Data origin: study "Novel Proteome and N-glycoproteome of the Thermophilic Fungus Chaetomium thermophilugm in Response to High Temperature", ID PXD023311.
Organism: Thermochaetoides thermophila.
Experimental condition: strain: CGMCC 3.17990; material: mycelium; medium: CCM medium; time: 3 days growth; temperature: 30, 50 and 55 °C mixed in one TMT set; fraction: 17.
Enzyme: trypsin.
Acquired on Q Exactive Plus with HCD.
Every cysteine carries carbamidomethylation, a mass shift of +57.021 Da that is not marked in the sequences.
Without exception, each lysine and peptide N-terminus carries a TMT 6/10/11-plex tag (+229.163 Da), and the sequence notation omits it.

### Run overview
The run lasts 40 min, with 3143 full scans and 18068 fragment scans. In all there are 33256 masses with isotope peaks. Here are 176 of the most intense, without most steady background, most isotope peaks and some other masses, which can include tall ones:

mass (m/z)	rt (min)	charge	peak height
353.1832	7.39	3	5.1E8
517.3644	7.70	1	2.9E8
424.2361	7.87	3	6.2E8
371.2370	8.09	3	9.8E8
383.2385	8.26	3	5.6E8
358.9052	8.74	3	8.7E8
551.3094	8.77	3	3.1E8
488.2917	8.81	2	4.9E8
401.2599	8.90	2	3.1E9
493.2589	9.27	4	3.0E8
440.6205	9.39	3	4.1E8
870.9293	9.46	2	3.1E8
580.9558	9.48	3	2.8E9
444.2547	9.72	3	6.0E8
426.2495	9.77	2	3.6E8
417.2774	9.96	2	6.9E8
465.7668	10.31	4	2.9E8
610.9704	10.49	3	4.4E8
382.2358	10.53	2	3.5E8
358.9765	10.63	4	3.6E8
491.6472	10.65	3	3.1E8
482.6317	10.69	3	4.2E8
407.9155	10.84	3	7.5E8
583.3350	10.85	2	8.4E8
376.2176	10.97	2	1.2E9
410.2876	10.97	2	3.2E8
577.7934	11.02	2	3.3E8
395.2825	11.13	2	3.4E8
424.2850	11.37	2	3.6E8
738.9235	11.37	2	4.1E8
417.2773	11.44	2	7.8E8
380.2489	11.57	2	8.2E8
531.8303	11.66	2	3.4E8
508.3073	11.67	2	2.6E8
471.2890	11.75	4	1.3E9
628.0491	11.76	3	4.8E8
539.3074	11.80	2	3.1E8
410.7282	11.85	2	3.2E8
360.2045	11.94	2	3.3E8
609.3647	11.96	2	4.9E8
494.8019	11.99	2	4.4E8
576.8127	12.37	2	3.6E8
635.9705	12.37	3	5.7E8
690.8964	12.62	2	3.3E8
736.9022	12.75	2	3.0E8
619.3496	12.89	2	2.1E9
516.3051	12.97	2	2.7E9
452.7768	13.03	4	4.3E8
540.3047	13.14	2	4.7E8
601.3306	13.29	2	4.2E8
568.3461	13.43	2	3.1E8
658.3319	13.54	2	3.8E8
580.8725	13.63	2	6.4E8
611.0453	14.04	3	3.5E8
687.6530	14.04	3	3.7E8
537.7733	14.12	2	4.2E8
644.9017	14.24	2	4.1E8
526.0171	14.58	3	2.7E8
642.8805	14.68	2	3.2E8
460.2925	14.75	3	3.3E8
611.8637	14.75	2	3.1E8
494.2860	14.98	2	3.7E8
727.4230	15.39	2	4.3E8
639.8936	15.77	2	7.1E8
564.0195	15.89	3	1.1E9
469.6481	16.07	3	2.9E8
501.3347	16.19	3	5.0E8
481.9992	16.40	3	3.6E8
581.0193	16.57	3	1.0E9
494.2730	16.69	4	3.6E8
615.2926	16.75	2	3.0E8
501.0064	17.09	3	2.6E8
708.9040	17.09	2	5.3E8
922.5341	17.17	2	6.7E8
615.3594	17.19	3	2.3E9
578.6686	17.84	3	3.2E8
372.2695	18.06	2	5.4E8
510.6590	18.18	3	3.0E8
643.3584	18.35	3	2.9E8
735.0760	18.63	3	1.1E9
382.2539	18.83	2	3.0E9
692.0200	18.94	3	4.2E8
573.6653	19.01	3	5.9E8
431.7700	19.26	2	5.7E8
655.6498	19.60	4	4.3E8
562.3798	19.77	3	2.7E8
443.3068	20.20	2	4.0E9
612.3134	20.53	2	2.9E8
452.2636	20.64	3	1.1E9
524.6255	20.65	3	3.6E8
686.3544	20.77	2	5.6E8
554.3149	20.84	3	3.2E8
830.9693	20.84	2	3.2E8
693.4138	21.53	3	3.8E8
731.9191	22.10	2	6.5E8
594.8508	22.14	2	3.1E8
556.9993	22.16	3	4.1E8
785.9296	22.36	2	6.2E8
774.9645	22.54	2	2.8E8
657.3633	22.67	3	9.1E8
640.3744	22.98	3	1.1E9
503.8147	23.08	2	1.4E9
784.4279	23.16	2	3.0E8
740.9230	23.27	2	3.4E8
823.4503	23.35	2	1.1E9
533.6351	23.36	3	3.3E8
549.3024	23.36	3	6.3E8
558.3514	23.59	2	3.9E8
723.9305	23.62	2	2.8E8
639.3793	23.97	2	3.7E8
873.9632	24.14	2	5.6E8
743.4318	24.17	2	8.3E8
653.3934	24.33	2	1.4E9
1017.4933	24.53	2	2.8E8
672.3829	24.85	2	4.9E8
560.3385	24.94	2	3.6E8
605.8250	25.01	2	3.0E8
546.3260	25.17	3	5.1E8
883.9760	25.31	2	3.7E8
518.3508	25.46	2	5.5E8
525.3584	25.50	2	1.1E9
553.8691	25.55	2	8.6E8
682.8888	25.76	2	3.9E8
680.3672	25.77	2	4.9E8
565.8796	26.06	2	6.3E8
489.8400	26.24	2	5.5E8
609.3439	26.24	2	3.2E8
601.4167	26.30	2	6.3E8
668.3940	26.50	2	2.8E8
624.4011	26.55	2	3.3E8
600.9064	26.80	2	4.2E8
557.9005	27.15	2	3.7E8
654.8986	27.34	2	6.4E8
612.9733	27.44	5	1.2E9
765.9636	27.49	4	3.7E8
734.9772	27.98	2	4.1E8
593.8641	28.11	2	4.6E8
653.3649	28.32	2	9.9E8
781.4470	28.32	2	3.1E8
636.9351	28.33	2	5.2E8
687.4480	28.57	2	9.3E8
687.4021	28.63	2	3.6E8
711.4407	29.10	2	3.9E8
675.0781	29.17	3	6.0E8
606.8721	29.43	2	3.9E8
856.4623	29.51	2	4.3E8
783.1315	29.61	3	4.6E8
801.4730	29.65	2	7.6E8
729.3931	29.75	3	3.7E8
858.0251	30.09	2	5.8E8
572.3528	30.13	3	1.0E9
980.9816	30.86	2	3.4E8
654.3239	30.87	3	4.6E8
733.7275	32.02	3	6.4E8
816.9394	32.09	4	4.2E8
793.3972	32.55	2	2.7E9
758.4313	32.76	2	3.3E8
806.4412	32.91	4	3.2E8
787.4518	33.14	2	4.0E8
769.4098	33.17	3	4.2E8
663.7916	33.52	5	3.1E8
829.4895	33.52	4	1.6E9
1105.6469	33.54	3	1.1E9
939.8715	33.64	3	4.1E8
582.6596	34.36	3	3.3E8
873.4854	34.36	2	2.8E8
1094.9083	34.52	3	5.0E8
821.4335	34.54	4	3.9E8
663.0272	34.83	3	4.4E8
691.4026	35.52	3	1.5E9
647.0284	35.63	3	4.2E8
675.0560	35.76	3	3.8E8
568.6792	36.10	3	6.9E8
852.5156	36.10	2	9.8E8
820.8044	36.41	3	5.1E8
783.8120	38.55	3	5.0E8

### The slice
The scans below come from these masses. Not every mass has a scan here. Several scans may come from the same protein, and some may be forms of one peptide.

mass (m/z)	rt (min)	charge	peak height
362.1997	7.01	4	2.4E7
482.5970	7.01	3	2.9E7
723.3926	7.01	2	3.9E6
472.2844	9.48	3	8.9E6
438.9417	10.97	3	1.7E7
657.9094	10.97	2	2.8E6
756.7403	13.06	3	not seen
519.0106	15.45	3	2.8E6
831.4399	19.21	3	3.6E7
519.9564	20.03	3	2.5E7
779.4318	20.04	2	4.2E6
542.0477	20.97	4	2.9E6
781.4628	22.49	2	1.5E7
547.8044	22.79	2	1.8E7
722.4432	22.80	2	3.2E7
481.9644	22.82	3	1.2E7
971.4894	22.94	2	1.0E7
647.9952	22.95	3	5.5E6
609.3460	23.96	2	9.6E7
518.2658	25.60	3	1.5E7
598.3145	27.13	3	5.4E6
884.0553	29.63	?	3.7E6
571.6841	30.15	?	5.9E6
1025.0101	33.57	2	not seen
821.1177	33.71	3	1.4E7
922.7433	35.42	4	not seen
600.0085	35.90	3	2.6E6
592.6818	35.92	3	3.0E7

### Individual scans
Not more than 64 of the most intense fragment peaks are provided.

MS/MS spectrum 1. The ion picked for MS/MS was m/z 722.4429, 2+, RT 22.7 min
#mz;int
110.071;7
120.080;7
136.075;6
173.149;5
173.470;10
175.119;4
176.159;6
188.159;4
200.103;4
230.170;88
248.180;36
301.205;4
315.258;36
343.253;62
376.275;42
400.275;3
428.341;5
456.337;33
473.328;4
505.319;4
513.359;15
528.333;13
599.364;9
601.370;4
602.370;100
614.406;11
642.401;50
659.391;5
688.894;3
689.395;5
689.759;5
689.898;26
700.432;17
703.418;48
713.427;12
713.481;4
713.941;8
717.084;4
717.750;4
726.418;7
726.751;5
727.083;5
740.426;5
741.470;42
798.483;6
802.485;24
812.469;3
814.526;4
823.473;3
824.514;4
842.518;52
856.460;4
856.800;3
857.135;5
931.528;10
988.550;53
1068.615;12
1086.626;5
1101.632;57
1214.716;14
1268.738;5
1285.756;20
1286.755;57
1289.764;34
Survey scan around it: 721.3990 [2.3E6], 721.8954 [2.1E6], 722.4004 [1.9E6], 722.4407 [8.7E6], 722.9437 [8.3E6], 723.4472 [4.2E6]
Explained peaks: 376.275 is y(1) +K | 505.319 is y(2) +E | 602.370 is y(3) +P | 703.418 is y(4) +T | 802.485 is y(5) +V | 931.528 is y(6) +E | 988.550 is y(7) +G | 1101.632 is y(8) +L | 343.253 is b(1) +I | 456.337 is b(2) +L | 513.359 is b(3) +G | 642.401 is b(4) +E | 741.470 is b(5) +V | 842.518 is b(6) +T | 1068.615 is b(8) +PE | 824.514 is b(6)-H2O | 315.258 is a(1) | 428.341 is a(2) | 614.406 is a(4) | 814.526 is a(6) | 230.170 is whole tag
Top hit: ILGEVTPEK, very strong
Source protein: GMP synthase [glutamine-hydrolyzing] (CTHT_0036600, G0S7K1, Chaetomium thermophilum)

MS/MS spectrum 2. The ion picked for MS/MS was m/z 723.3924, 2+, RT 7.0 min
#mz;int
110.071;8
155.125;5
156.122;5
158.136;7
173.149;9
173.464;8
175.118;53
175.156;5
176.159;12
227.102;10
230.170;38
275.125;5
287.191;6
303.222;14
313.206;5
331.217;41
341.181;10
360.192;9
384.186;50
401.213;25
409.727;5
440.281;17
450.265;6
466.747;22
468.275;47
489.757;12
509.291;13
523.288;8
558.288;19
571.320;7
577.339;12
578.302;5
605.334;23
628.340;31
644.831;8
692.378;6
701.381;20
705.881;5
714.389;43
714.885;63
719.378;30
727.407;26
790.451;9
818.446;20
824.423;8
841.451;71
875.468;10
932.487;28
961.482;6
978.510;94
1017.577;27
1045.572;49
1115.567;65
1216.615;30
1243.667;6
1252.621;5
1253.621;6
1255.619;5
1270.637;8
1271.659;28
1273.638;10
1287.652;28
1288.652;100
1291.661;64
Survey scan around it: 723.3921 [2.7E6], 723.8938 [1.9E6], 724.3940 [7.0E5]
Explained peaks: 175.118 is y(1) +R | 401.213 is y(3) +PE | 571.320 is y(5) +GL | 628.340 is y(6) +G | 727.407 is y(7) +V | 841.451 is y(8) +N | 978.510 is y(9) +H | 489.757 is y(9) 2+ | 1115.567 is y(10) +H | 558.288 is y(10) 2+ | 331.217 is b(1) +T | 468.275 is b(2) +H | 605.334 is b(3) +H | 719.378 is b(4) +N | 818.446 is b(5) +V | 409.727 is b(5) 2+ | 875.468 is b(6) +G | 932.487 is b(7) +G | 466.747 is b(7) 2+ | 1045.572 is b(8) +L | 523.288 is b(8) 2+ | 1271.659 is b(10) +PE | 384.186 is y(3)-NH3 | 824.423 is y(8)-NH3 | 961.482 is y(9)-NH3 | 450.265 is b(2)-H2O | 303.222 is a(1) | 440.281 is a(2) | 577.339 is a(3) | 790.451 is a(5) | 1017.577 is a(8) | 1243.667 is a(10) | 714.389 is precursor-H2O 2+ | 714.885 is precursor-NH3 2+ | 227.102 is int PE | 275.125 is int HH | 110.071 is Imm-H | 230.170 is whole tag
Top hit: THHNVGGLPER, very strong
Source protein: GMP synthase [glutamine-hydrolyzing] (CTHT_0036600, G0S7K1, Chaetomium thermophilum)

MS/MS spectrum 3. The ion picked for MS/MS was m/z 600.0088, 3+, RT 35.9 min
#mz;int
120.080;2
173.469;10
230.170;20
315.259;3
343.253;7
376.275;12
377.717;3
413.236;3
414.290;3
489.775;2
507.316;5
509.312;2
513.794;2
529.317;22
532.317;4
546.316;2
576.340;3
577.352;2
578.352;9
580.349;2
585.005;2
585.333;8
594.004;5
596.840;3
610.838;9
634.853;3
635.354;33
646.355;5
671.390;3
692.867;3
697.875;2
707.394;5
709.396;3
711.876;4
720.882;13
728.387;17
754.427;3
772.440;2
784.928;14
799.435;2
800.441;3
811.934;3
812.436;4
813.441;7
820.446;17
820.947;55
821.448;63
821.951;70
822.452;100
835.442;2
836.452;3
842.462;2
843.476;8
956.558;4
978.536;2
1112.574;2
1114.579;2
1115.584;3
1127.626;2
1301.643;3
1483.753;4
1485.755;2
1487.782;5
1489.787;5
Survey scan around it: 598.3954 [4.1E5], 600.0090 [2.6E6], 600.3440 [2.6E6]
Explained peaks: 376.275 is y(1) +K | 507.316 is y(2) +M | 578.352 is y(3) +A | 842.462 is y(5) +IE[Cation:Na] | 513.794 is y(7) 2+ +AL | 1127.626 is y(8) +T | 635.354 is y(10) 2+ +AA | 692.867 is y(11) 2+ +D | 728.387 is y(12) 2+ +A | 343.253 is b(1) +L | 414.290 is b(2) +A | 529.317 is b(3) +D | 671.390 is b(5) +AA | 772.440 is b(6) +T | 843.476 is b(7) +A | 956.558 is b(8) +L | 754.427 is b(6)-H2O | 315.259 is a(1) | 594.004 is precursor-H2O 3+ | 230.170 is whole tag
Top hit: LADAATALIEAMK with a sodium ion in place of a proton (+21.982 Da); the site is not settled, strong
Source protein: NAD(+) diphosphatase (CTHT_0023570, G0S500, Chaetomium thermophilum)

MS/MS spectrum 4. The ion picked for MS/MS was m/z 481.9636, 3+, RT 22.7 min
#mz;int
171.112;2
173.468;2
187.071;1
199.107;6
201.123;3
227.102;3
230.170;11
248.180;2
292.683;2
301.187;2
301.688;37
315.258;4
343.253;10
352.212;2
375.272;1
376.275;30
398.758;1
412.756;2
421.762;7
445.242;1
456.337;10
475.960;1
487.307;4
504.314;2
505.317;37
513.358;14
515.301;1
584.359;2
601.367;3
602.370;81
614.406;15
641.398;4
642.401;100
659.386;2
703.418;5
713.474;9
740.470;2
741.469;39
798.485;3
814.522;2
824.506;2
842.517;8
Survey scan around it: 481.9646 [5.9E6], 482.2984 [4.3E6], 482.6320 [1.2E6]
Same neutral mass as scan 1, at another charge and at about the same time. The peaks in common include scan 1's b(3), b(4), b(5), b(6), y(1), y(2), y(3) and y(4).
Explained peaks: 376.275 is y(1) +K | 505.317 is y(2) +E | 602.370 is y(3) +P | 301.688 is y(3) 2+ | 703.418 is y(4) +T | 352.212 is y(4) 2+ | 343.253 is b(1) +I | 456.337 is b(2) +L | 513.358 is b(3) +G | 642.401 is b(4) +E | 741.469 is b(5) +V | 842.517 is b(6) +T | 487.307 is y(2)-H2O | 584.359 is y(3)-H2O | 292.683 is y(3)-H2O 2+ | 824.506 is b(6)-H2O | 315.258 is a(1) | 614.406 is a(4) | 713.474 is a(5) | 814.522 is a(6) | 475.960 is precursor-H2O 3+ | 171.112 is int LG | 187.071 is int GE | 199.107 is int TP | 201.123 is int VT | 227.102 is int PE | 230.170 is whole tag
Top hit: ILGEVTPEK, very strong
Source protein: GMP synthase [glutamine-hydrolyzing] (CTHT_0036600, G0S7K1, Chaetomium thermophilum)

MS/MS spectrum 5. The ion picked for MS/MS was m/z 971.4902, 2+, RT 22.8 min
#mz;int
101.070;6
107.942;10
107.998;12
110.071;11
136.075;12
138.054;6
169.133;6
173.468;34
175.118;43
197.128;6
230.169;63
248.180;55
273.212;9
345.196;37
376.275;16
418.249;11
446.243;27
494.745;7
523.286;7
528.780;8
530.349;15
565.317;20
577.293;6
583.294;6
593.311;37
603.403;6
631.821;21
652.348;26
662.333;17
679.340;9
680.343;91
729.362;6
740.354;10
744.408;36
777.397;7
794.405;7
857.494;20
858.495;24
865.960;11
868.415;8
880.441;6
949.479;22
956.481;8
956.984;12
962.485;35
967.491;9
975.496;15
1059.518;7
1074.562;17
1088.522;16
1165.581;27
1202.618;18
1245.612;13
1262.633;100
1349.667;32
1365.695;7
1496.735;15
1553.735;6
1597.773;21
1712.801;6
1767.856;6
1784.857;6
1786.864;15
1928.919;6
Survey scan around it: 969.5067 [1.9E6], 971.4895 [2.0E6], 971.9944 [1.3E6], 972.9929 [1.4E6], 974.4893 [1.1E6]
Explained peaks: 175.118 is y(1) +R | 577.293 is y(5) | 740.354 is y(6) +Y | 868.415 is y(7) +Q | 1165.581 is y(10) +PTV | 583.294 is y(10) 2+ | 1262.633 is y(11) +P | 631.821 is y(11) 2+ | 1349.667 is y(12) +S | 1496.735 is y(13) +F | 1597.773 is y(14) +T | 345.196 is b(1) +D | 446.243 is b(2) +T | 593.311 is b(3) +F | 680.343 is b(4) +S | 777.397 is b(5) +P | 975.496 is b(7) +PT | 1074.562 is b(8) +V | 1202.618 is b(9) +Q | 1365.695 is b(10) +Y | 1767.856 is b(14) | 949.479 is y(8)-H2O | 1245.612 is y(11)-NH3 | 662.333 is b(4)-H2O | 418.249 is a(2) | 565.317 is a(3) | 652.348 is a(4) | 962.485 is precursor-H2O 2+ | 523.286 is int PPTVQ | 101.070 is Imm-Q | 136.075 is Imm-Y | 230.169 is whole tag
Top hit: DTFSPPTVQYSSLDR, very strong
Source protein: Endonuclease/exonuclease/phosphatase domain-containing protein (CTHT_0064350, G0SEN2, Chaetomium thermophilum)

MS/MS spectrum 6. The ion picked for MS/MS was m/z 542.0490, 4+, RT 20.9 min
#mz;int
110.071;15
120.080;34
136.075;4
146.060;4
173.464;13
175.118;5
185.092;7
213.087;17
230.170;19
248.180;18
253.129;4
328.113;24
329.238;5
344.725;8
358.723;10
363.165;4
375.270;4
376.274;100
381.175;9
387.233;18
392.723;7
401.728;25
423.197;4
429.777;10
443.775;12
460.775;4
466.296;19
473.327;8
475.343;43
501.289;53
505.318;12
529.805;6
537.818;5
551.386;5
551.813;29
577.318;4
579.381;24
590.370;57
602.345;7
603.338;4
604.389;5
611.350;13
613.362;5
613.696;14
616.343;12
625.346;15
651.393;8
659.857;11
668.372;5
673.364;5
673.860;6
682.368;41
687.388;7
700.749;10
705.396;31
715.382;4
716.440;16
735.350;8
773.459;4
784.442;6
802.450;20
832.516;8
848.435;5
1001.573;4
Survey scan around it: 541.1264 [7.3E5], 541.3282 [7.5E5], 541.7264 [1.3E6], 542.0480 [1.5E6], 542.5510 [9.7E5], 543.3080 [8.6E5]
Explained peaks: 376.274 is y(1) +K | 475.343 is y(2) +V | 590.370 is y(3) +D | 705.396 is y(4) +D | 802.450 is y(5) +P | 401.728 is y(5) 2+ | 329.238 is b(1) +V | 466.296 is b(2) +H | 579.381 is b(3) +I | 716.440 is b(4) +H | 358.723 is b(4) 2+ | 773.459 is b(5) +G | 387.233 is b(5) 2+ | 443.775 is b(6) 2+ +L | 1001.573 is b(7) +D | 501.289 is b(7) 2+ | 551.813 is b(8) 2+ +T | 625.346 is b(9) 2+ +F | 682.368 is b(10) 2+ +N | 687.388 is y(4)-H2O | 784.442 is y(5)-H2O | 392.723 is y(5)-H2O 2+ | 616.343 is b(9)-H2O 2+ | 673.364 is b(10)-H2O 2+ | 673.860 is b(10)-NH3 2+ | 551.386 is a(3) | 185.092 is int PD-CO | 213.087 is int PD | 328.113 is int PDD | 363.165 is int TFN | 423.197 is int HGLD | 110.071 is Imm-H | 120.080 is Imm-F | 230.170 is whole tag
Top hit: VHIHGLDTFNPDDVK, very strong
Source protein: Uncharacterized protein (CTHT_0066420, G0SGI2, Chaetomium thermophilum)

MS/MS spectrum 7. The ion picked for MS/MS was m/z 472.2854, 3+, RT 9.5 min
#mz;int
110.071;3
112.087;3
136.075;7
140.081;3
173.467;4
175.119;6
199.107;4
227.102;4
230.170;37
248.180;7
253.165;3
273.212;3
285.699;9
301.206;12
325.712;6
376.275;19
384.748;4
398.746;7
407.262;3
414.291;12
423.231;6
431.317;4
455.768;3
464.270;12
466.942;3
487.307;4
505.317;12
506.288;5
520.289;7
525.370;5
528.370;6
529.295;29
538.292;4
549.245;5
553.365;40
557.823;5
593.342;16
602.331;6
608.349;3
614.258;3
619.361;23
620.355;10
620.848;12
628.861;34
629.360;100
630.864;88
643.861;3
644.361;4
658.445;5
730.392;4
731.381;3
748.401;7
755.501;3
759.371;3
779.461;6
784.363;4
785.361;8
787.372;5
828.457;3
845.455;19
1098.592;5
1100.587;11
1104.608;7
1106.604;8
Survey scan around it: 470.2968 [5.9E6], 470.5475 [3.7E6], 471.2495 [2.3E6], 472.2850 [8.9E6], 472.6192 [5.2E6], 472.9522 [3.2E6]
Explained peaks: nothing assigned
Top hit: unknown

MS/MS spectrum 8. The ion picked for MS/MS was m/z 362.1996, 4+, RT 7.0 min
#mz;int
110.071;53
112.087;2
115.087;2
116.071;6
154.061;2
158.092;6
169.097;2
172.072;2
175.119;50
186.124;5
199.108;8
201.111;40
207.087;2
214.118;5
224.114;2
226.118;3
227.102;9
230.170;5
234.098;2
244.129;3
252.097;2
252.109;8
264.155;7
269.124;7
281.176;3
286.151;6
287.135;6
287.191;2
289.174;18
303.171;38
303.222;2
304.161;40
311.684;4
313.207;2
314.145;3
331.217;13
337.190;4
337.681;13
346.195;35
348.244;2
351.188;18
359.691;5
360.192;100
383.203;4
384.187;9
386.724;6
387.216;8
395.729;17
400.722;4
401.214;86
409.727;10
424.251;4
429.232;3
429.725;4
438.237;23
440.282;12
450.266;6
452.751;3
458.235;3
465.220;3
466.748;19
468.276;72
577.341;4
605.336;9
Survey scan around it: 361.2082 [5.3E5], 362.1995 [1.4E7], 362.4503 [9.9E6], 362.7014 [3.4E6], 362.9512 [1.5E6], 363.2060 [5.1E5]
The same neutral mass as scan 2, at another charge and at about the same time. Shared peaks include scan 2's b(1), b(2), b(3), b(5) 2+, b(7) 2+, y(1) and y(3).
Explained peaks: 175.119 is y(1) +R | 304.161 is y(2) +E | 401.214 is y(3) +P | 201.111 is y(3) 2+ | 331.217 is b(1) +T | 468.276 is b(2) +H | 605.336 is b(3) +H | 303.171 is b(3) 2+ | 360.192 is b(4) 2+ +N | 409.727 is b(5) 2+ +V | 438.237 is b(6) 2+ +G | 466.748 is b(7) 2+ +G | 158.092 is y(1)-NH3 | 286.151 is y(2)-H2O | 287.135 is y(2)-NH3 | 383.203 is y(3)-H2O | 384.187 is y(3)-NH3 | 450.266 is b(2)-H2O | 351.188 is b(4)-H2O 2+ | 400.722 is b(5)-H2O 2+ | 429.232 is b(6)-H2O 2+ | 429.725 is b(6)-NH3 2+ | 458.235 is b(7)-NH3 2+ | 303.222 is a(1) | 440.282 is a(2) | 577.341 is a(3) | 186.124 is int NV-CO | 199.108 is int PE-CO | 214.118 is int NV | 224.114 is int HN-CO | 227.102 is int PE | 252.109 is int HN | 110.071 is Imm-H | 112.087 is Imm-R-NH3 | 230.170 is whole tag
Top hit: THHNVGGLPER, very strong
Source protein: GMP synthase [glutamine-hydrolyzing] (CTHT_0036600, G0S7K1, Chaetomium thermophilum)

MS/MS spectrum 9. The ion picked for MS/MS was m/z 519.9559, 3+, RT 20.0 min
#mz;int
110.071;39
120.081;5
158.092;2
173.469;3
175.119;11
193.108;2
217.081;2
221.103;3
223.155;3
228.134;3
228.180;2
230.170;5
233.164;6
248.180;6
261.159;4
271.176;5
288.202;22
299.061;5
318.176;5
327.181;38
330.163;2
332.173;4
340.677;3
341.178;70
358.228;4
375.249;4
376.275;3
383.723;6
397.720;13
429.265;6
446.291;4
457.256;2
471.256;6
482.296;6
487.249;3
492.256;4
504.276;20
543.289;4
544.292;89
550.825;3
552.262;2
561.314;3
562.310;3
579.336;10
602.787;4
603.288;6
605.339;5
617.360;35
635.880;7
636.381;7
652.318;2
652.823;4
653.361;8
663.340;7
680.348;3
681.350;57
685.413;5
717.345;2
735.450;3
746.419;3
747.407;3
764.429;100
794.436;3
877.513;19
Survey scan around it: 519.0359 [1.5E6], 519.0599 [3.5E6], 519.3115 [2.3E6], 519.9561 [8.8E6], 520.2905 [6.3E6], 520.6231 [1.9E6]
Explained peaks: 175.119 is y(1) +R | 288.202 is y(2) +I | 504.276 is y(4) +SE | 617.360 is y(5) +I | 764.429 is y(6) +F | 877.513 is y(7) +I | 358.228 is b(1) +Q | 429.265 is b(2) +A | 544.292 is b(3) +D | 681.350 is b(4) +H | 341.178 is b(4) 2+ | 794.436 is b(5) +I | 397.720 is b(5) 2+ | 471.256 is b(6) 2+ +F | 158.092 is y(1)-NH3 | 271.176 is y(2)-NH3 | 487.249 is y(4)-NH3 | 746.419 is y(6)-H2O | 747.407 is y(6)-NH3 | 663.340 is b(4)-H2O | 332.173 is b(4)-H2O 2+ | 562.310 is b(8)-H2O 2+ | 217.081 is int SE | 233.164 is int IF-CO | 261.159 is int IF | 330.163 is int ISE | 110.071 is Imm-H | 120.081 is Imm-F | 230.170 is whole tag
Top hit: QADHIFISEIR, very strong
Source protein: GMP synthase [glutamine-hydrolyzing] (CTHT_0036600, G0S7K1, Chaetomium thermophilum)

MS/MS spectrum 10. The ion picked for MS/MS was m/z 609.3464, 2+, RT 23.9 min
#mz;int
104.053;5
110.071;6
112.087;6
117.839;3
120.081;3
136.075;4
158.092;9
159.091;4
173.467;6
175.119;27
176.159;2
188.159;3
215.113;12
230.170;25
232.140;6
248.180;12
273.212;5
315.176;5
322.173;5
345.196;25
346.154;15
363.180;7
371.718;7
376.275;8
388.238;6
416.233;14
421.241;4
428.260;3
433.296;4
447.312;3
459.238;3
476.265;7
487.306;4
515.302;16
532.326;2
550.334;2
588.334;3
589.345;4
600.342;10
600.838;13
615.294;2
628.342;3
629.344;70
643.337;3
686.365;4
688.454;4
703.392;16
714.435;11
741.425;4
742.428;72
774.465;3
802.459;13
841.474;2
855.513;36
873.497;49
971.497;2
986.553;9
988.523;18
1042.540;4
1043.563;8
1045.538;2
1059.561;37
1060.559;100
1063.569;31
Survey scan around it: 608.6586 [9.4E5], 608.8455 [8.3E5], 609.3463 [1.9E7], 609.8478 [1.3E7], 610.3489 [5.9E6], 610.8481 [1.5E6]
Explained peaks: 175.119 is y(1) +R | 232.140 is y(2) +G | 363.180 is y(3) +M | 476.265 is y(4) +I | 589.345 is y(5) +I | 703.392 is y(6) +N | 802.459 is y(7) +V | 873.497 is y(8) +A | 345.196 is b(1) +D | 416.233 is b(2) +A | 515.302 is b(3) +V | 629.344 is b(4) +N | 742.428 is b(5) +I | 855.513 is b(6) +I | 986.553 is b(7) +M | 158.092 is y(1)-NH3 | 215.113 is y(2)-NH3 | 346.154 is y(3)-NH3 | 459.238 is y(4)-NH3 | 686.365 is y(6)-NH3 | 388.238 is a(2) | 487.306 is a(3) | 714.435 is a(5) | 600.342 is precursor-H2O 2+ | 600.838 is precursor-NH3 2+ | 104.053 is Imm-M | 112.087 is Imm-R-NH3 | 230.170 is whole tag
Top hit: DAVNIIMGR, very strong
Source protein: Phospho-2-dehydro-3-deoxyheptonate aldolase (CTHT_0044960, G0S988, Chaetomium thermophilum)

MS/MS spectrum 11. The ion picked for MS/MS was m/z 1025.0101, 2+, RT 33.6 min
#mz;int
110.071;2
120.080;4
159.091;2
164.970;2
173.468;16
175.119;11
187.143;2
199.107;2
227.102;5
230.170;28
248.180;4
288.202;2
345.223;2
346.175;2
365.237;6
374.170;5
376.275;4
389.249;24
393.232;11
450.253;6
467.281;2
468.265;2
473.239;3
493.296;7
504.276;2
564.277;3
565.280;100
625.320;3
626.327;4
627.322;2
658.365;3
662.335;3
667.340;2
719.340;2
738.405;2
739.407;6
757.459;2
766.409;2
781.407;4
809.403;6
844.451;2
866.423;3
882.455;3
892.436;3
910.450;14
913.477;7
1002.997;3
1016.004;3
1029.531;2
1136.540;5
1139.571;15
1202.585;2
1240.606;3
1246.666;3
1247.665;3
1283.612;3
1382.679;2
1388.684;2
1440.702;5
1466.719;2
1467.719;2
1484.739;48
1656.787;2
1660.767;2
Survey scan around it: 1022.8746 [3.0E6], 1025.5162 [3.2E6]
Explained peaks: 175.119 is y(1) +R | 288.202 is y(2) +I | 389.249 is y(3) +T | 504.276 is y(4) +D | 667.340 is y(5) +Y | 766.409 is y(6) +V | 913.477 is y(7) +F | 1139.571 is y(9) +PE | 1484.739 is y(12) +PFT | 1656.787 is y(14) +GD | 393.232 is b(1) +Y | 450.253 is b(2) +G | 565.280 is b(3) +D | 662.335 is b(4) +P | 809.403 is b(5) +F | 910.450 is b(6) +T | 1136.540 is b(8) +PE | 1283.612 is b(9) +F | 1382.679 is b(10) +V | 1660.767 is b(12) +YD | 1466.719 is y(12)-H2O | 1467.719 is y(12)-NH3 | 892.436 is b(6)-H2O | 365.237 is a(1) | 781.407 is a(5) | 882.455 is a(6) | 1016.004 is precursor-H2O 2+ | 199.107 is int TP | 227.102 is int PE | 346.175 is int PFT | 374.170 is int PEF | 473.239 is int PEFV | 719.340 is int PFTPEF | 120.080 is Imm-F | 230.170 is whole tag
Top hit: YGDPFTPEFVYDTIR, very strong
Source protein: ubiquitinyl hydrolase 1 (CTHT_0063590, G0SEF8, Chaetomium thermophilum)

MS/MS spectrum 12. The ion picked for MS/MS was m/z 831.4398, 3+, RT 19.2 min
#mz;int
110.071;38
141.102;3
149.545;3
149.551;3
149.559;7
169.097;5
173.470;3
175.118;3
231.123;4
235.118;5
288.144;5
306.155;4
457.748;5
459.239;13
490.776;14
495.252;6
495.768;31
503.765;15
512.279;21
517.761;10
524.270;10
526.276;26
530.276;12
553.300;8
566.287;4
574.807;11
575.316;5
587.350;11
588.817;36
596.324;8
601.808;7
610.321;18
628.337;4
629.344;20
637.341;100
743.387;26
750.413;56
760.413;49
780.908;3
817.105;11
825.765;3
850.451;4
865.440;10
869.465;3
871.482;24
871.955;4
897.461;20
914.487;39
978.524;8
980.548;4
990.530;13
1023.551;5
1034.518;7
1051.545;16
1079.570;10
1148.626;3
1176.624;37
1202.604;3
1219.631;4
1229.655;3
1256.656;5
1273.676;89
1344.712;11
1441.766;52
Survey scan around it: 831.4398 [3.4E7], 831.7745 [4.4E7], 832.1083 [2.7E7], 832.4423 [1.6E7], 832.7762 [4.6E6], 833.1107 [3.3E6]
Explained peaks: nothing assigned
Top hit: unidentified

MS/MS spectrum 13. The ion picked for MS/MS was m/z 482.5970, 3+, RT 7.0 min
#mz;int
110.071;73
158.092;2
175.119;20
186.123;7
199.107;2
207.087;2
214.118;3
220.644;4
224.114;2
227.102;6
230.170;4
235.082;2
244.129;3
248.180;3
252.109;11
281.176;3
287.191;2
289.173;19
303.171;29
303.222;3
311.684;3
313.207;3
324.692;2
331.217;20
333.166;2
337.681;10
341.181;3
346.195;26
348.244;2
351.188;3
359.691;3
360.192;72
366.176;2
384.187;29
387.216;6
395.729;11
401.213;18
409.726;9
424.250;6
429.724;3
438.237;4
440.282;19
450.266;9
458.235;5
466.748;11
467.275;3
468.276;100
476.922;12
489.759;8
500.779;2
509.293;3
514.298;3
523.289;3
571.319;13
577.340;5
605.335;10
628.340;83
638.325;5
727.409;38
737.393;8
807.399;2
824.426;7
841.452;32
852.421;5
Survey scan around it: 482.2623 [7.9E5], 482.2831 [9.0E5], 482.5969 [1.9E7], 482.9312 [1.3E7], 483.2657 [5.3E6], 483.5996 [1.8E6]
The same neutral mass as scan 8, at another charge and at about the same time. The peaks in common include that scan's b(3), b(3) 2+, b(4) 2+, b(5) 2+, b(6) 2+, b(7) 2+, y(1) and y(3).
Explained peaks: 175.119 is y(1) +R | 401.213 is y(3) +PE | 514.298 is y(4) +L | 571.319 is y(5) +G | 628.340 is y(6) +G | 727.409 is y(7) +V | 841.452 is y(8) +N | 489.759 is y(9) 2+ +H | 331.217 is b(1) +T | 468.276 is b(2) +H | 605.335 is b(3) +H | 303.171 is b(3) 2+ | 360.192 is b(4) 2+ +N | 409.726 is b(5) 2+ +V | 438.237 is b(6) 2+ +G | 466.748 is b(7) 2+ +G | 523.289 is b(8) 2+ +L | 158.092 is y(1)-NH3 | 384.187 is y(3)-NH3 | 824.426 is y(8)-NH3 | 450.266 is b(2)-H2O | 351.188 is b(4)-H2O 2+ | 429.724 is b(6)-NH3 2+ | 458.235 is b(7)-NH3 2+ | 303.222 is a(1) | 440.282 is a(2) | 577.340 is a(3) | 476.922 is precursor-NH3 3+ | 186.123 is int NV-CO | 199.107 is int PE-CO | 214.118 is int NV | 224.114 is int HN-CO | 227.102 is int PE | 252.109 is int HN | 110.071 is Imm-H | 230.170 is whole tag
Top hit: THHNVGGLPER, very strong
Source protein: GMP synthase [glutamine-hydrolyzing] (CTHT_0036600, G0S7K1, Chaetomium thermophilum)

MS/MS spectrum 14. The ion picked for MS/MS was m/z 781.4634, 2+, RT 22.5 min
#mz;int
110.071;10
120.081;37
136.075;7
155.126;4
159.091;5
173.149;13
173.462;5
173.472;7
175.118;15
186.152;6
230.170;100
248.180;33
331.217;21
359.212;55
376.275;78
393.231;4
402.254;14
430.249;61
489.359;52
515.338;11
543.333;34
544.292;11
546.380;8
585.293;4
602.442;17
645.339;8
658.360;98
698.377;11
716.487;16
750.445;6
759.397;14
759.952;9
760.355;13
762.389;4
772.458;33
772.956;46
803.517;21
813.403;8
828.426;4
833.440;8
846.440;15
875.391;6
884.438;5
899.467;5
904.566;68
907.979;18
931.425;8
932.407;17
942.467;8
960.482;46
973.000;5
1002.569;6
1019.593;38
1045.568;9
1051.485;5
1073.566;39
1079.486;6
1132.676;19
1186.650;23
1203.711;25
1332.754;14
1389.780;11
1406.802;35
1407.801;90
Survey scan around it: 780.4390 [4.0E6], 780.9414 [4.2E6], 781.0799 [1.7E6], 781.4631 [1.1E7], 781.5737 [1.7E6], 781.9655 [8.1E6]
Explained peaks: 376.275 is y(1) +K | 489.359 is y(2) +L | 602.442 is y(3) +I | 716.487 is y(4) +N | 803.517 is y(5) +S | 904.566 is y(6) +T | 1019.593 is y(7) +D | 1132.676 is y(8) +I | 1203.711 is y(9) +A | 359.212 is b(1) +E | 430.249 is b(2) +A | 543.333 is b(3) +I | 658.360 is b(4) +D | 846.440 is b(6) +TS | 960.482 is b(7) +N | 1073.566 is b(8) +I | 1186.650 is b(9) +L | 1002.569 is y(7)-NH3 | 828.426 is b(6)-H2O | 942.467 is b(7)-H2O | 331.217 is a(1) | 402.254 is a(2) | 515.338 is a(3) | 1045.568 is a(8) | 772.458 is precursor-H2O 2+ | 772.956 is precursor-NH3 2+ | 230.170 is whole tag
Top hit: EAIDTSNILK, very strong
Source protein: Uncharacterized protein (CTHT_0021380, G0S3I5, Chaetomium thermophilum)
Probably mixed in: AENTDNGFVEPNKFNTADIICHR, 4+, precursor 780.89. Ions: 175.118 is y(1) | 544.292 is b(3) | 585.293 is y(4) | 645.339 is b(4) | 698.377 is y(5) | 813.403 is y(6) | 884.438 is y(7) | 931.425 is b(7)

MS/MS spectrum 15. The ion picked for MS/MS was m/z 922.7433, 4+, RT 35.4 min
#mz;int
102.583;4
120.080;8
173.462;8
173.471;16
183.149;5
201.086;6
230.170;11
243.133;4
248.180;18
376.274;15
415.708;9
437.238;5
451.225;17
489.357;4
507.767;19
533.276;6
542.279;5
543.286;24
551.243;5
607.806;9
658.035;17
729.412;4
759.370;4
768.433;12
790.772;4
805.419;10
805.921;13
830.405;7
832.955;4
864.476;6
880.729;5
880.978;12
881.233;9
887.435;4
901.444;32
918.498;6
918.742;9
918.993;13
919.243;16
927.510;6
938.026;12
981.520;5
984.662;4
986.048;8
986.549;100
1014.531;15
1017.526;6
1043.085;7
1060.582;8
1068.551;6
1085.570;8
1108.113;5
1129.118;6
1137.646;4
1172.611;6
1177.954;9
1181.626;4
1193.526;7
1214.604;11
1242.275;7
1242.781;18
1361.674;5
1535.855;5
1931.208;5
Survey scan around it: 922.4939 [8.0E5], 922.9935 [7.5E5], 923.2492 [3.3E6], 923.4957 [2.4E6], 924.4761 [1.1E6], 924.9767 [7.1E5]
Explained peaks: 376.274 is y(1) +K | 1535.855 is y(9) | 768.433 is y(9) 2+ | 832.955 is y(10) 2+ +E | 938.026 is y(12) 2+ +PL | 986.549 is y(13) 2+ +P | 658.035 is y(13) 3+ | 1043.085 is y(14) 2+ +I | 533.276 is b(3) +TSD | 759.370 is b(5) +PE | 830.405 is b(6) +A | 901.444 is b(7) +A | 1014.531 is b(8) +I | 1085.570 is b(9) +A | 1214.604 is b(10) +E | 1361.674 is b(11) +F | 880.978 is y(11)-NH3 2+ | 918.498 is precursor-NH3 4+ | 201.086 is int EA | 243.133 is int IE | 437.238 is int EIPP | 120.080 is Imm-F | 230.170 is whole tag | 918.742 is precursor-NH3 4+ iso1 | 918.993 is precursor-NH3 4+ iso2 | 919.243 is precursor-NH3 4+ iso3
Top hit: TSDPEAAIAEFIEIPPLEPEKGEWGFK, very strong
Source protein: COP9 signalosome complex subunit 2 (CTHT_0001200, G0RZ03, Chaetomium thermophilum)

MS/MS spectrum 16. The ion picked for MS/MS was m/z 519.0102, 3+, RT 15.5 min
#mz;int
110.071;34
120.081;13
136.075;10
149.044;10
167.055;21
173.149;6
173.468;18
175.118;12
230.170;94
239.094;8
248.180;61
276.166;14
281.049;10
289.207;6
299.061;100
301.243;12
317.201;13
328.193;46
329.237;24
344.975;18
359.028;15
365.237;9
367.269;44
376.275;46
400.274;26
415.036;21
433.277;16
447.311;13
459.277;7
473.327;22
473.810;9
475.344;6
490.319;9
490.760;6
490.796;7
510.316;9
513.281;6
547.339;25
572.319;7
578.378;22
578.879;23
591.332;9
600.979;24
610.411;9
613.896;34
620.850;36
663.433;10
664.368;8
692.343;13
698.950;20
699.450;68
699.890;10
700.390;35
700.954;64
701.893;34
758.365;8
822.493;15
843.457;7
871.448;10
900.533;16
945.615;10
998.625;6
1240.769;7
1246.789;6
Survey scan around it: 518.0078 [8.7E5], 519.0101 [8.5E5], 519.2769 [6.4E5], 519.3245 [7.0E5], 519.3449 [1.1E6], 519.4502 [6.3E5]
Explained peaks: 376.275 is y(1) +K | 367.269 is y(2) 2+ +K | 945.615 is y(4) +PD | 578.378 is y(6) 2+ +PL | 613.896 is y(7) 2+ +A | 329.237 is b(1) +V | 400.274 is b(2) +A | 610.411 is b(4) +PL | 822.493 is b(6) +PD | 301.243 is a(1) | 230.170 is whole tag | 578.879 is y(6) 2+ iso1
Top hit: VAPLPDKK, moderate
Source protein: Uncharacterized protein (CTHT_0041310, G0SA80, Chaetomium thermophilum), if the peptide is right

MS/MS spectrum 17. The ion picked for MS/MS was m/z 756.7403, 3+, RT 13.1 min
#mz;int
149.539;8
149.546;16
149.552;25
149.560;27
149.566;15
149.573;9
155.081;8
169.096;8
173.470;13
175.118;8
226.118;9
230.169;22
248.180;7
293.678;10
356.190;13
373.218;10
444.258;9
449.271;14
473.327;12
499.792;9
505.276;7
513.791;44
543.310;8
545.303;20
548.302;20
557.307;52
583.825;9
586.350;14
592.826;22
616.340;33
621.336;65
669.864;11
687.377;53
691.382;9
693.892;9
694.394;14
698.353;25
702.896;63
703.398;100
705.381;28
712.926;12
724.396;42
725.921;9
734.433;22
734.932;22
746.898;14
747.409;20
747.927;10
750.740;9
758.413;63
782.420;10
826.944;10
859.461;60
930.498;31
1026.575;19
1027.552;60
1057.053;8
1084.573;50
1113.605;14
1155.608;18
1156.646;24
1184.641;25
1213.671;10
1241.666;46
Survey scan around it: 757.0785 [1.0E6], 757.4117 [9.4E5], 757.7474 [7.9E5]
Explained peaks: 175.118 is y(1) +R | 373.218 is y(3) +PT | 444.258 is y(4) +A | 545.303 is y(5) +T | 616.340 is y(6) +A | 687.377 is y(7) +A | 758.413 is y(8) +A | 859.461 is y(9) +T | 930.498 is y(10) +A | 1027.552 is y(11) +P | 1084.573 is y(12) +G | 1155.608 is y(13) +A | 586.350 is b(3) +RAE | 293.678 is b(3) 2+ | 449.271 is b(6) 2+ +PTL | 1026.575 is b(7) +E | 513.791 is b(7) 2+ | 1113.605 is b(8) +S | 557.307 is b(8) 2+ | 1184.641 is b(9) +A | 592.826 is b(9) 2+ | 1241.666 is b(10) +G | 621.336 is b(10) 2+ | 669.864 is b(11) 2+ +P | 705.381 is b(12) 2+ +A | 826.944 is b(15) 2+ +TAA | 356.190 is y(3)-NH3 | 505.276 is b(7)-NH3 2+ | 548.302 is b(8)-H2O 2+ | 583.825 is b(9)-H2O 2+ | 746.898 is b(13)-H2O 2+ | 782.420 is b(14)-H2O 2+ | 1156.646 is a(9) | 1213.671 is a(10) | 750.740 is precursor-H2O 3+ | 155.081 is int GP | 169.096 is int PA | 226.118 is int AGP | 230.169 is whole tag
Top hit: RAEPTLESAGPATAAATAPTR, very strong
Source protein: Mob1 family protein (CTHT_0033030, G0S5I0, Chaetomium thermophilum)

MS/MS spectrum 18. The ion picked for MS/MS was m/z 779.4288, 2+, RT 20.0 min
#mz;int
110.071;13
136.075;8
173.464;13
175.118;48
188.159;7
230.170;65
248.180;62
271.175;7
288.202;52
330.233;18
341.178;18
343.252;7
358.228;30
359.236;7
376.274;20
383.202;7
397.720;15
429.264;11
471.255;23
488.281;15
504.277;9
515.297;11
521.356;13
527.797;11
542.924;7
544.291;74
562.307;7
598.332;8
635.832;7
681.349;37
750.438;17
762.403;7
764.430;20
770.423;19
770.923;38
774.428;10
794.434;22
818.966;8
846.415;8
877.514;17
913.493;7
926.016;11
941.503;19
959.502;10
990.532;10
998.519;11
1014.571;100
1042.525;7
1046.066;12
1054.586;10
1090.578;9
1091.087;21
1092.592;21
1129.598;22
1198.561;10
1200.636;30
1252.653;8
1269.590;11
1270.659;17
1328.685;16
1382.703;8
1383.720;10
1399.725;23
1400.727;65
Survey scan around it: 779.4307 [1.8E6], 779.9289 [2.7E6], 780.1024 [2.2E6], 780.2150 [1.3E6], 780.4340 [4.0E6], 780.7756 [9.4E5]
The same neutral mass as scan 9, in a different charge state and at about the same time. The peaks in common include scan 9's b(5), b(5) 2+, b(6) 2+, y(1), y(2), y(4), y(6) and y(7).
Explained peaks: 175.118 is y(1) +R | 288.202 is y(2) +I | 504.277 is y(4) +SE | 764.430 is y(6) +FI | 877.514 is y(7) +I | 1014.571 is y(8) +H | 1129.598 is y(9) +D | 1200.636 is y(10) +A | 358.228 is b(1) +Q | 429.264 is b(2) +A | 544.291 is b(3) +D | 681.349 is b(4) +H | 794.434 is b(5) +I | 397.720 is b(5) 2+ | 941.503 is b(6) +F | 471.255 is b(6) 2+ | 1054.586 is b(7) +I | 527.797 is b(7) 2+ | 1270.659 is b(9) +SE | 635.832 is b(9) 2+ | 271.175 is y(2)-NH3 | 562.307 is b(8)-H2O 2+ | 1252.653 is b(9)-H2O | 330.233 is a(1) | 770.423 is precursor-H2O 2+ | 770.923 is precursor-NH3 2+ | 110.071 is Imm-H | 230.170 is whole tag
Top hit: QADHIFISEIR, very strong
Source protein: GMP synthase [glutamine-hydrolyzing] (CTHT_0036600, G0S7K1, Chaetomium thermophilum)

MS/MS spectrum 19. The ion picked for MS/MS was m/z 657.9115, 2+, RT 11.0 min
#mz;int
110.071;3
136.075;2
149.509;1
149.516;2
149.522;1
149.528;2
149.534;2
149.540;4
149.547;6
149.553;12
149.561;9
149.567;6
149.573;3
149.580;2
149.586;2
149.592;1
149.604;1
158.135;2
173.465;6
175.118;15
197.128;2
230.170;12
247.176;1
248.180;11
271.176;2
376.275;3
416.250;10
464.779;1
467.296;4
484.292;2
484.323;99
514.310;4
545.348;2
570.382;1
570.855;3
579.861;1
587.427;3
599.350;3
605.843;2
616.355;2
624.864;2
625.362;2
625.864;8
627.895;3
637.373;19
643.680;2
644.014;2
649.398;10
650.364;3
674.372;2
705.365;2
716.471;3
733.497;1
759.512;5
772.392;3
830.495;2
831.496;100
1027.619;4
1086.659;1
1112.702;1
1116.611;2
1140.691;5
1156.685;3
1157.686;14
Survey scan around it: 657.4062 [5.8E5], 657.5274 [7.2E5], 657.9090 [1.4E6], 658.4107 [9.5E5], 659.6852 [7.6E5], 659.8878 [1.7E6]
Explained peaks: 175.118 is y(1) +R | 484.323 is y(4) +PVI | 599.350 is y(5) +D | 587.427 is b(1) +K | 716.471 is b(2) +E | 831.496 is b(3) +D | 464.779 is b(4) 2+ +P | 1027.619 is b(5) +V | 514.310 is b(5) 2+ | 1140.691 is b(6) +I | 570.855 is b(6) 2+ | 271.176 is y(2)-NH3 | 467.296 is y(4)-NH3 | 1112.702 is a(6) | 649.398 is precursor-NH3 2+ | 197.128 is int PV | 230.170 is whole tag
Top hit: KEDPVIR, very strong
Source protein: protein-histidine N-methyltransferase (CTHT_0060940, G0SF63, Chaetomium thermophilum)

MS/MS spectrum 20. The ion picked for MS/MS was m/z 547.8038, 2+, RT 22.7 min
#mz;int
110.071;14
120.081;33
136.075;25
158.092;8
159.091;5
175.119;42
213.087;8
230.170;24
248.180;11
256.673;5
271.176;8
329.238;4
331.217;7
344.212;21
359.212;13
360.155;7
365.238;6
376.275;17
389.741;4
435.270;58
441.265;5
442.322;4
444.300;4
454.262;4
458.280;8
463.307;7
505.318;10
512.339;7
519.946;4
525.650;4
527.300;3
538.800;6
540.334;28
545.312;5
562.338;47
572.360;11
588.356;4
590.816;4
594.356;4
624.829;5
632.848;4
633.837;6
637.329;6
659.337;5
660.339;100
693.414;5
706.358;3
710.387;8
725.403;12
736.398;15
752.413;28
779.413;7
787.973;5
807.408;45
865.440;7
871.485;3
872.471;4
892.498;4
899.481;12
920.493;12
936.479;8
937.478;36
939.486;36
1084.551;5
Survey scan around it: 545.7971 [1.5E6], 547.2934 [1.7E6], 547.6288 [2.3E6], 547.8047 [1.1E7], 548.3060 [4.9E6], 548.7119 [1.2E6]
Explained peaks: 175.119 is y(1) +R | 435.270 is y(3) +FL | 637.329 is y(5) +SD | 736.398 is y(6) +V | 359.212 is b(1) +E | 458.280 is b(2) +V | 545.312 is b(3) +S | 660.339 is b(4) +D | 807.408 is b(5) +F | 920.493 is b(6) +L | 158.092 is y(1)-NH3 | 271.176 is y(2)-NH3 | 527.300 is b(3)-H2O | 331.217 is a(1) | 779.413 is a(5) | 892.498 is a(6) | 538.800 is precursor-H2O 2+ | 120.081 is Imm-F | 230.170 is whole tag
Top hit: EVSDFLR, very strong
Source protein: Putative ADP-ribosylation factor (CTHT_0022370, G0S432, Chaetomium thermophilum)

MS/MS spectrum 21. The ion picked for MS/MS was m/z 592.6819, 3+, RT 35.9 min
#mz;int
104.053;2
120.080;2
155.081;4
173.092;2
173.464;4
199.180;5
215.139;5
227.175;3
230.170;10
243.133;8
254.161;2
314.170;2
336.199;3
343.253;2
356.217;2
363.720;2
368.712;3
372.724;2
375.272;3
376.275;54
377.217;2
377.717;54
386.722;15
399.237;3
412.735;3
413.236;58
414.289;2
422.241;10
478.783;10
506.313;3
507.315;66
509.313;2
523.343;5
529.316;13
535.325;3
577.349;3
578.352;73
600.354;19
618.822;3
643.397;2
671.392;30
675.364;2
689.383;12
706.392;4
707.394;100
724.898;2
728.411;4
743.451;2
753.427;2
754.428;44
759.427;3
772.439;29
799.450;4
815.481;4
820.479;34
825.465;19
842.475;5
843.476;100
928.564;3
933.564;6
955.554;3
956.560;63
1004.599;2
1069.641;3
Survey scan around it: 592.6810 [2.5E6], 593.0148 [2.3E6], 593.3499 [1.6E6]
Relative to scan 3, the neutral mass is about 21.98 Da lighter. The peaks in common include scan 3's b(3), b(5), b(6), b(7), b(8), y(1), y(2) and y(3). Shifted by that mass: that scan's y(5) to 820.479.
Explained peaks: 376.275 is y(1) +K | 507.315 is y(2) +M | 254.161 is y(2) 2+ | 578.352 is y(3) +A | 707.394 is y(4) +E | 820.479 is y(5) +I | 933.564 is y(6) +L | 1004.599 is y(7) +A | 343.253 is b(1) +L | 414.289 is b(2) +A | 529.316 is b(3) +D | 600.354 is b(4) +A | 671.392 is b(5) +A | 772.439 is b(6) +T | 843.476 is b(7) +A | 956.560 is b(8) +L | 1069.641 is b(9) +I | 689.383 is y(4)-H2O | 754.428 is b(6)-H2O | 825.465 is b(7)-H2O | 643.397 is a(5) | 815.481 is a(7) | 928.564 is a(8) | 155.081 is int AT-H2O | 173.092 is int AT | 199.180 is int LI-CO | 215.139 is int IE-CO | 227.175 is int LI | 243.133 is int IE | 314.170 is int IEA | 356.217 is int LIE | 104.053 is Imm-M | 230.170 is whole tag
Top hit: LADAATALIEAMK, very strong
Source protein: NAD(+) diphosphatase (CTHT_0023570, G0S500, Chaetomium thermophilum)

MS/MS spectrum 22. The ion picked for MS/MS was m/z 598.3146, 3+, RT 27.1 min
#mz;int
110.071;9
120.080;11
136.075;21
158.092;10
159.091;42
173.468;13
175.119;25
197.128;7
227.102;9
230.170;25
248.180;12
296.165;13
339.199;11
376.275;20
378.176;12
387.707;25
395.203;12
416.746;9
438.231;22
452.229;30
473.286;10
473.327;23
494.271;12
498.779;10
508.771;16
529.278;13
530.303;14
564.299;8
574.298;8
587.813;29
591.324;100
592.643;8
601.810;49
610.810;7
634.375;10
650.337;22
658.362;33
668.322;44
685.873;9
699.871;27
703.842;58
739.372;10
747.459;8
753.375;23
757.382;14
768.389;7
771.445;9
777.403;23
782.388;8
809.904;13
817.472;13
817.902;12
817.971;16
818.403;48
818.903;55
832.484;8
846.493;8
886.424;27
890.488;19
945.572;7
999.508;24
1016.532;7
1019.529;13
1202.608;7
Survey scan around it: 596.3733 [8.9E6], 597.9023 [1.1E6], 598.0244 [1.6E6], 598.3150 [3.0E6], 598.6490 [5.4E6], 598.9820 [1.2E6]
Explained peaks: 175.119 is y(1) +R | 395.203 is y(3) +YG | 494.271 is y(4) +V | 591.324 is y(5) +P | 296.165 is y(5) 2+ | 777.403 is y(6) +W | 890.488 is y(7) +L | 1019.529 is y(8) +E | 387.707 is b(4) 2+ | 452.229 is b(5) 2+ +E | 1016.532 is b(6) +L | 508.771 is b(6) 2+ | 1202.608 is b(7) +W | 601.810 is b(7) 2+ | 650.337 is b(8) 2+ +P | 699.871 is b(9) 2+ +V | 158.092 is y(1)-NH3 | 378.176 is y(3)-NH3 | 574.298 is y(5)-NH3 | 757.382 is b(4)-NH3 | 886.424 is b(5)-NH3 | 999.508 is b(6)-NH3 | 592.643 is precursor-NH3 3+ | 197.128 is int PV | 136.075 is Imm-Y | 159.091 is Imm-W | 230.170 is whole tag
Top hit: SWRDELWPVYGR, very strong
Source protein: Nudix hydrolase domain-containing protein (CTHT_0033940, G0S626, Chaetomium thermophilum)

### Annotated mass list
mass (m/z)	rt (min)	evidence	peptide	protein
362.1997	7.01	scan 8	THHNVGGLPER	GMP synthase [glutamine-hydrolyzing] (G0S7K1)
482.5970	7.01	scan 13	THHNVGGLPER	GMP synthase [glutamine-hydrolyzing] (G0S7K1)
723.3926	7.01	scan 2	THHNVGGLPER	GMP synthase [glutamine-hydrolyzing] (G0S7K1)
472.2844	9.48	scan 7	unassigned	-
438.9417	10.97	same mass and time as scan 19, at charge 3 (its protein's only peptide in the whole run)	KEDPVIR	protein-histidine N-methyltransferase (G0SF63) (rests on one peptide)
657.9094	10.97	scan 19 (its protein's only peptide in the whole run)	KEDPVIR	protein-histidine N-methyltransferase (G0SF63) (rests on one peptide)
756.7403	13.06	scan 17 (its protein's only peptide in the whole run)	RAEPTLESAGPATAAATAPTR	Mob1 family protein (G0S5I0) (rests on one peptide)
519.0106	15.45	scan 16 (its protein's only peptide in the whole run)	VAPLPDKK (uncertain)	Uncharacterized protein (G0SA80), if the peptide is right (rests on one peptide)
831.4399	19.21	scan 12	unassigned	-
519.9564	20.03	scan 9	QADHIFISEIR	GMP synthase [glutamine-hydrolyzing] (G0S7K1)
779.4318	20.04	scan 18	QADHIFISEIR	GMP synthase [glutamine-hydrolyzing] (G0S7K1)
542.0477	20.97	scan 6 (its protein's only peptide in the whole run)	VHIHGLDTFNPDDVK	Uncharacterized protein (G0SGI2) (rests on one peptide)
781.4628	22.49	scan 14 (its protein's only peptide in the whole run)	EAIDTSNILK	Uncharacterized protein (G0S3I5) (rests on one peptide)
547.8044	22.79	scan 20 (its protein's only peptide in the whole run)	EVSDFLR	Putative ADP-ribosylation factor (G0S432) (rests on one peptide)
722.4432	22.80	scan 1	ILGEVTPEK	GMP synthase [glutamine-hydrolyzing] (G0S7K1)
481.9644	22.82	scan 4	ILGEVTPEK	GMP synthase [glutamine-hydrolyzing] (G0S7K1)
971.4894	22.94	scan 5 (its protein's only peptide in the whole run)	DTFSPPTVQYSSLDR	Endonuclease/exonuclease/phosphatase domain-containing protein (G0SEN2) (rests on one peptide)
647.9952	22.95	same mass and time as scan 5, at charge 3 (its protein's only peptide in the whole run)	DTFSPPTVQYSSLDR	Endonuclease/exonuclease/phosphatase domain-containing protein (G0SEN2) (rests on one peptide)
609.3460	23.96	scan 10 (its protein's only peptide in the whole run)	DAVNIIMGR	Phospho-2-dehydro-3-deoxyheptonate aldolase (G0S988) (rests on one peptide)
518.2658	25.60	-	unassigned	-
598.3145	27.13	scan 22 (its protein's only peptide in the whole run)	SWRDELWPVYGR	Nudix hydrolase domain-containing protein (G0S626) (rests on one peptide)
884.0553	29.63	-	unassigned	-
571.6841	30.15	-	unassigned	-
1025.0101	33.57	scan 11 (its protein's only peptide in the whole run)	YGDPFTPEFVYDTIR	ubiquitinyl hydrolase 1 (G0SEF8) (rests on one peptide)
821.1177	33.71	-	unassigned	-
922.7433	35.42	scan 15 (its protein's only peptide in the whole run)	TSDPEAAIAEFIEIPPLEPEKGEWGFK	COP9 signalosome complex subunit 2 (G0RZ03) (rests on one peptide)
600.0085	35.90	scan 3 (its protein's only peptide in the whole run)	LADAATALIEAMK with a sodium ion in place of a proton (+21.982 Da); the site is not settled	NAD(+) diphosphatase (G0S500) (rests on one peptide)
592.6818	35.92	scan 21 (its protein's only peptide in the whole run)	LADAATALIEAMK	NAD(+) diphosphatase (G0S500) (rests on one peptide)

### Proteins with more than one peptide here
- Scans 1, 2, 4, 8, 9, 13 and 18: 3 peptides of GMP synthase [glutamine-hydrolyzing] (CTHT_0036600, G0S7K1, Chaetomium thermophilum). These scans cover residues 366-376, 425-433 and 439-449 of its 538 residues.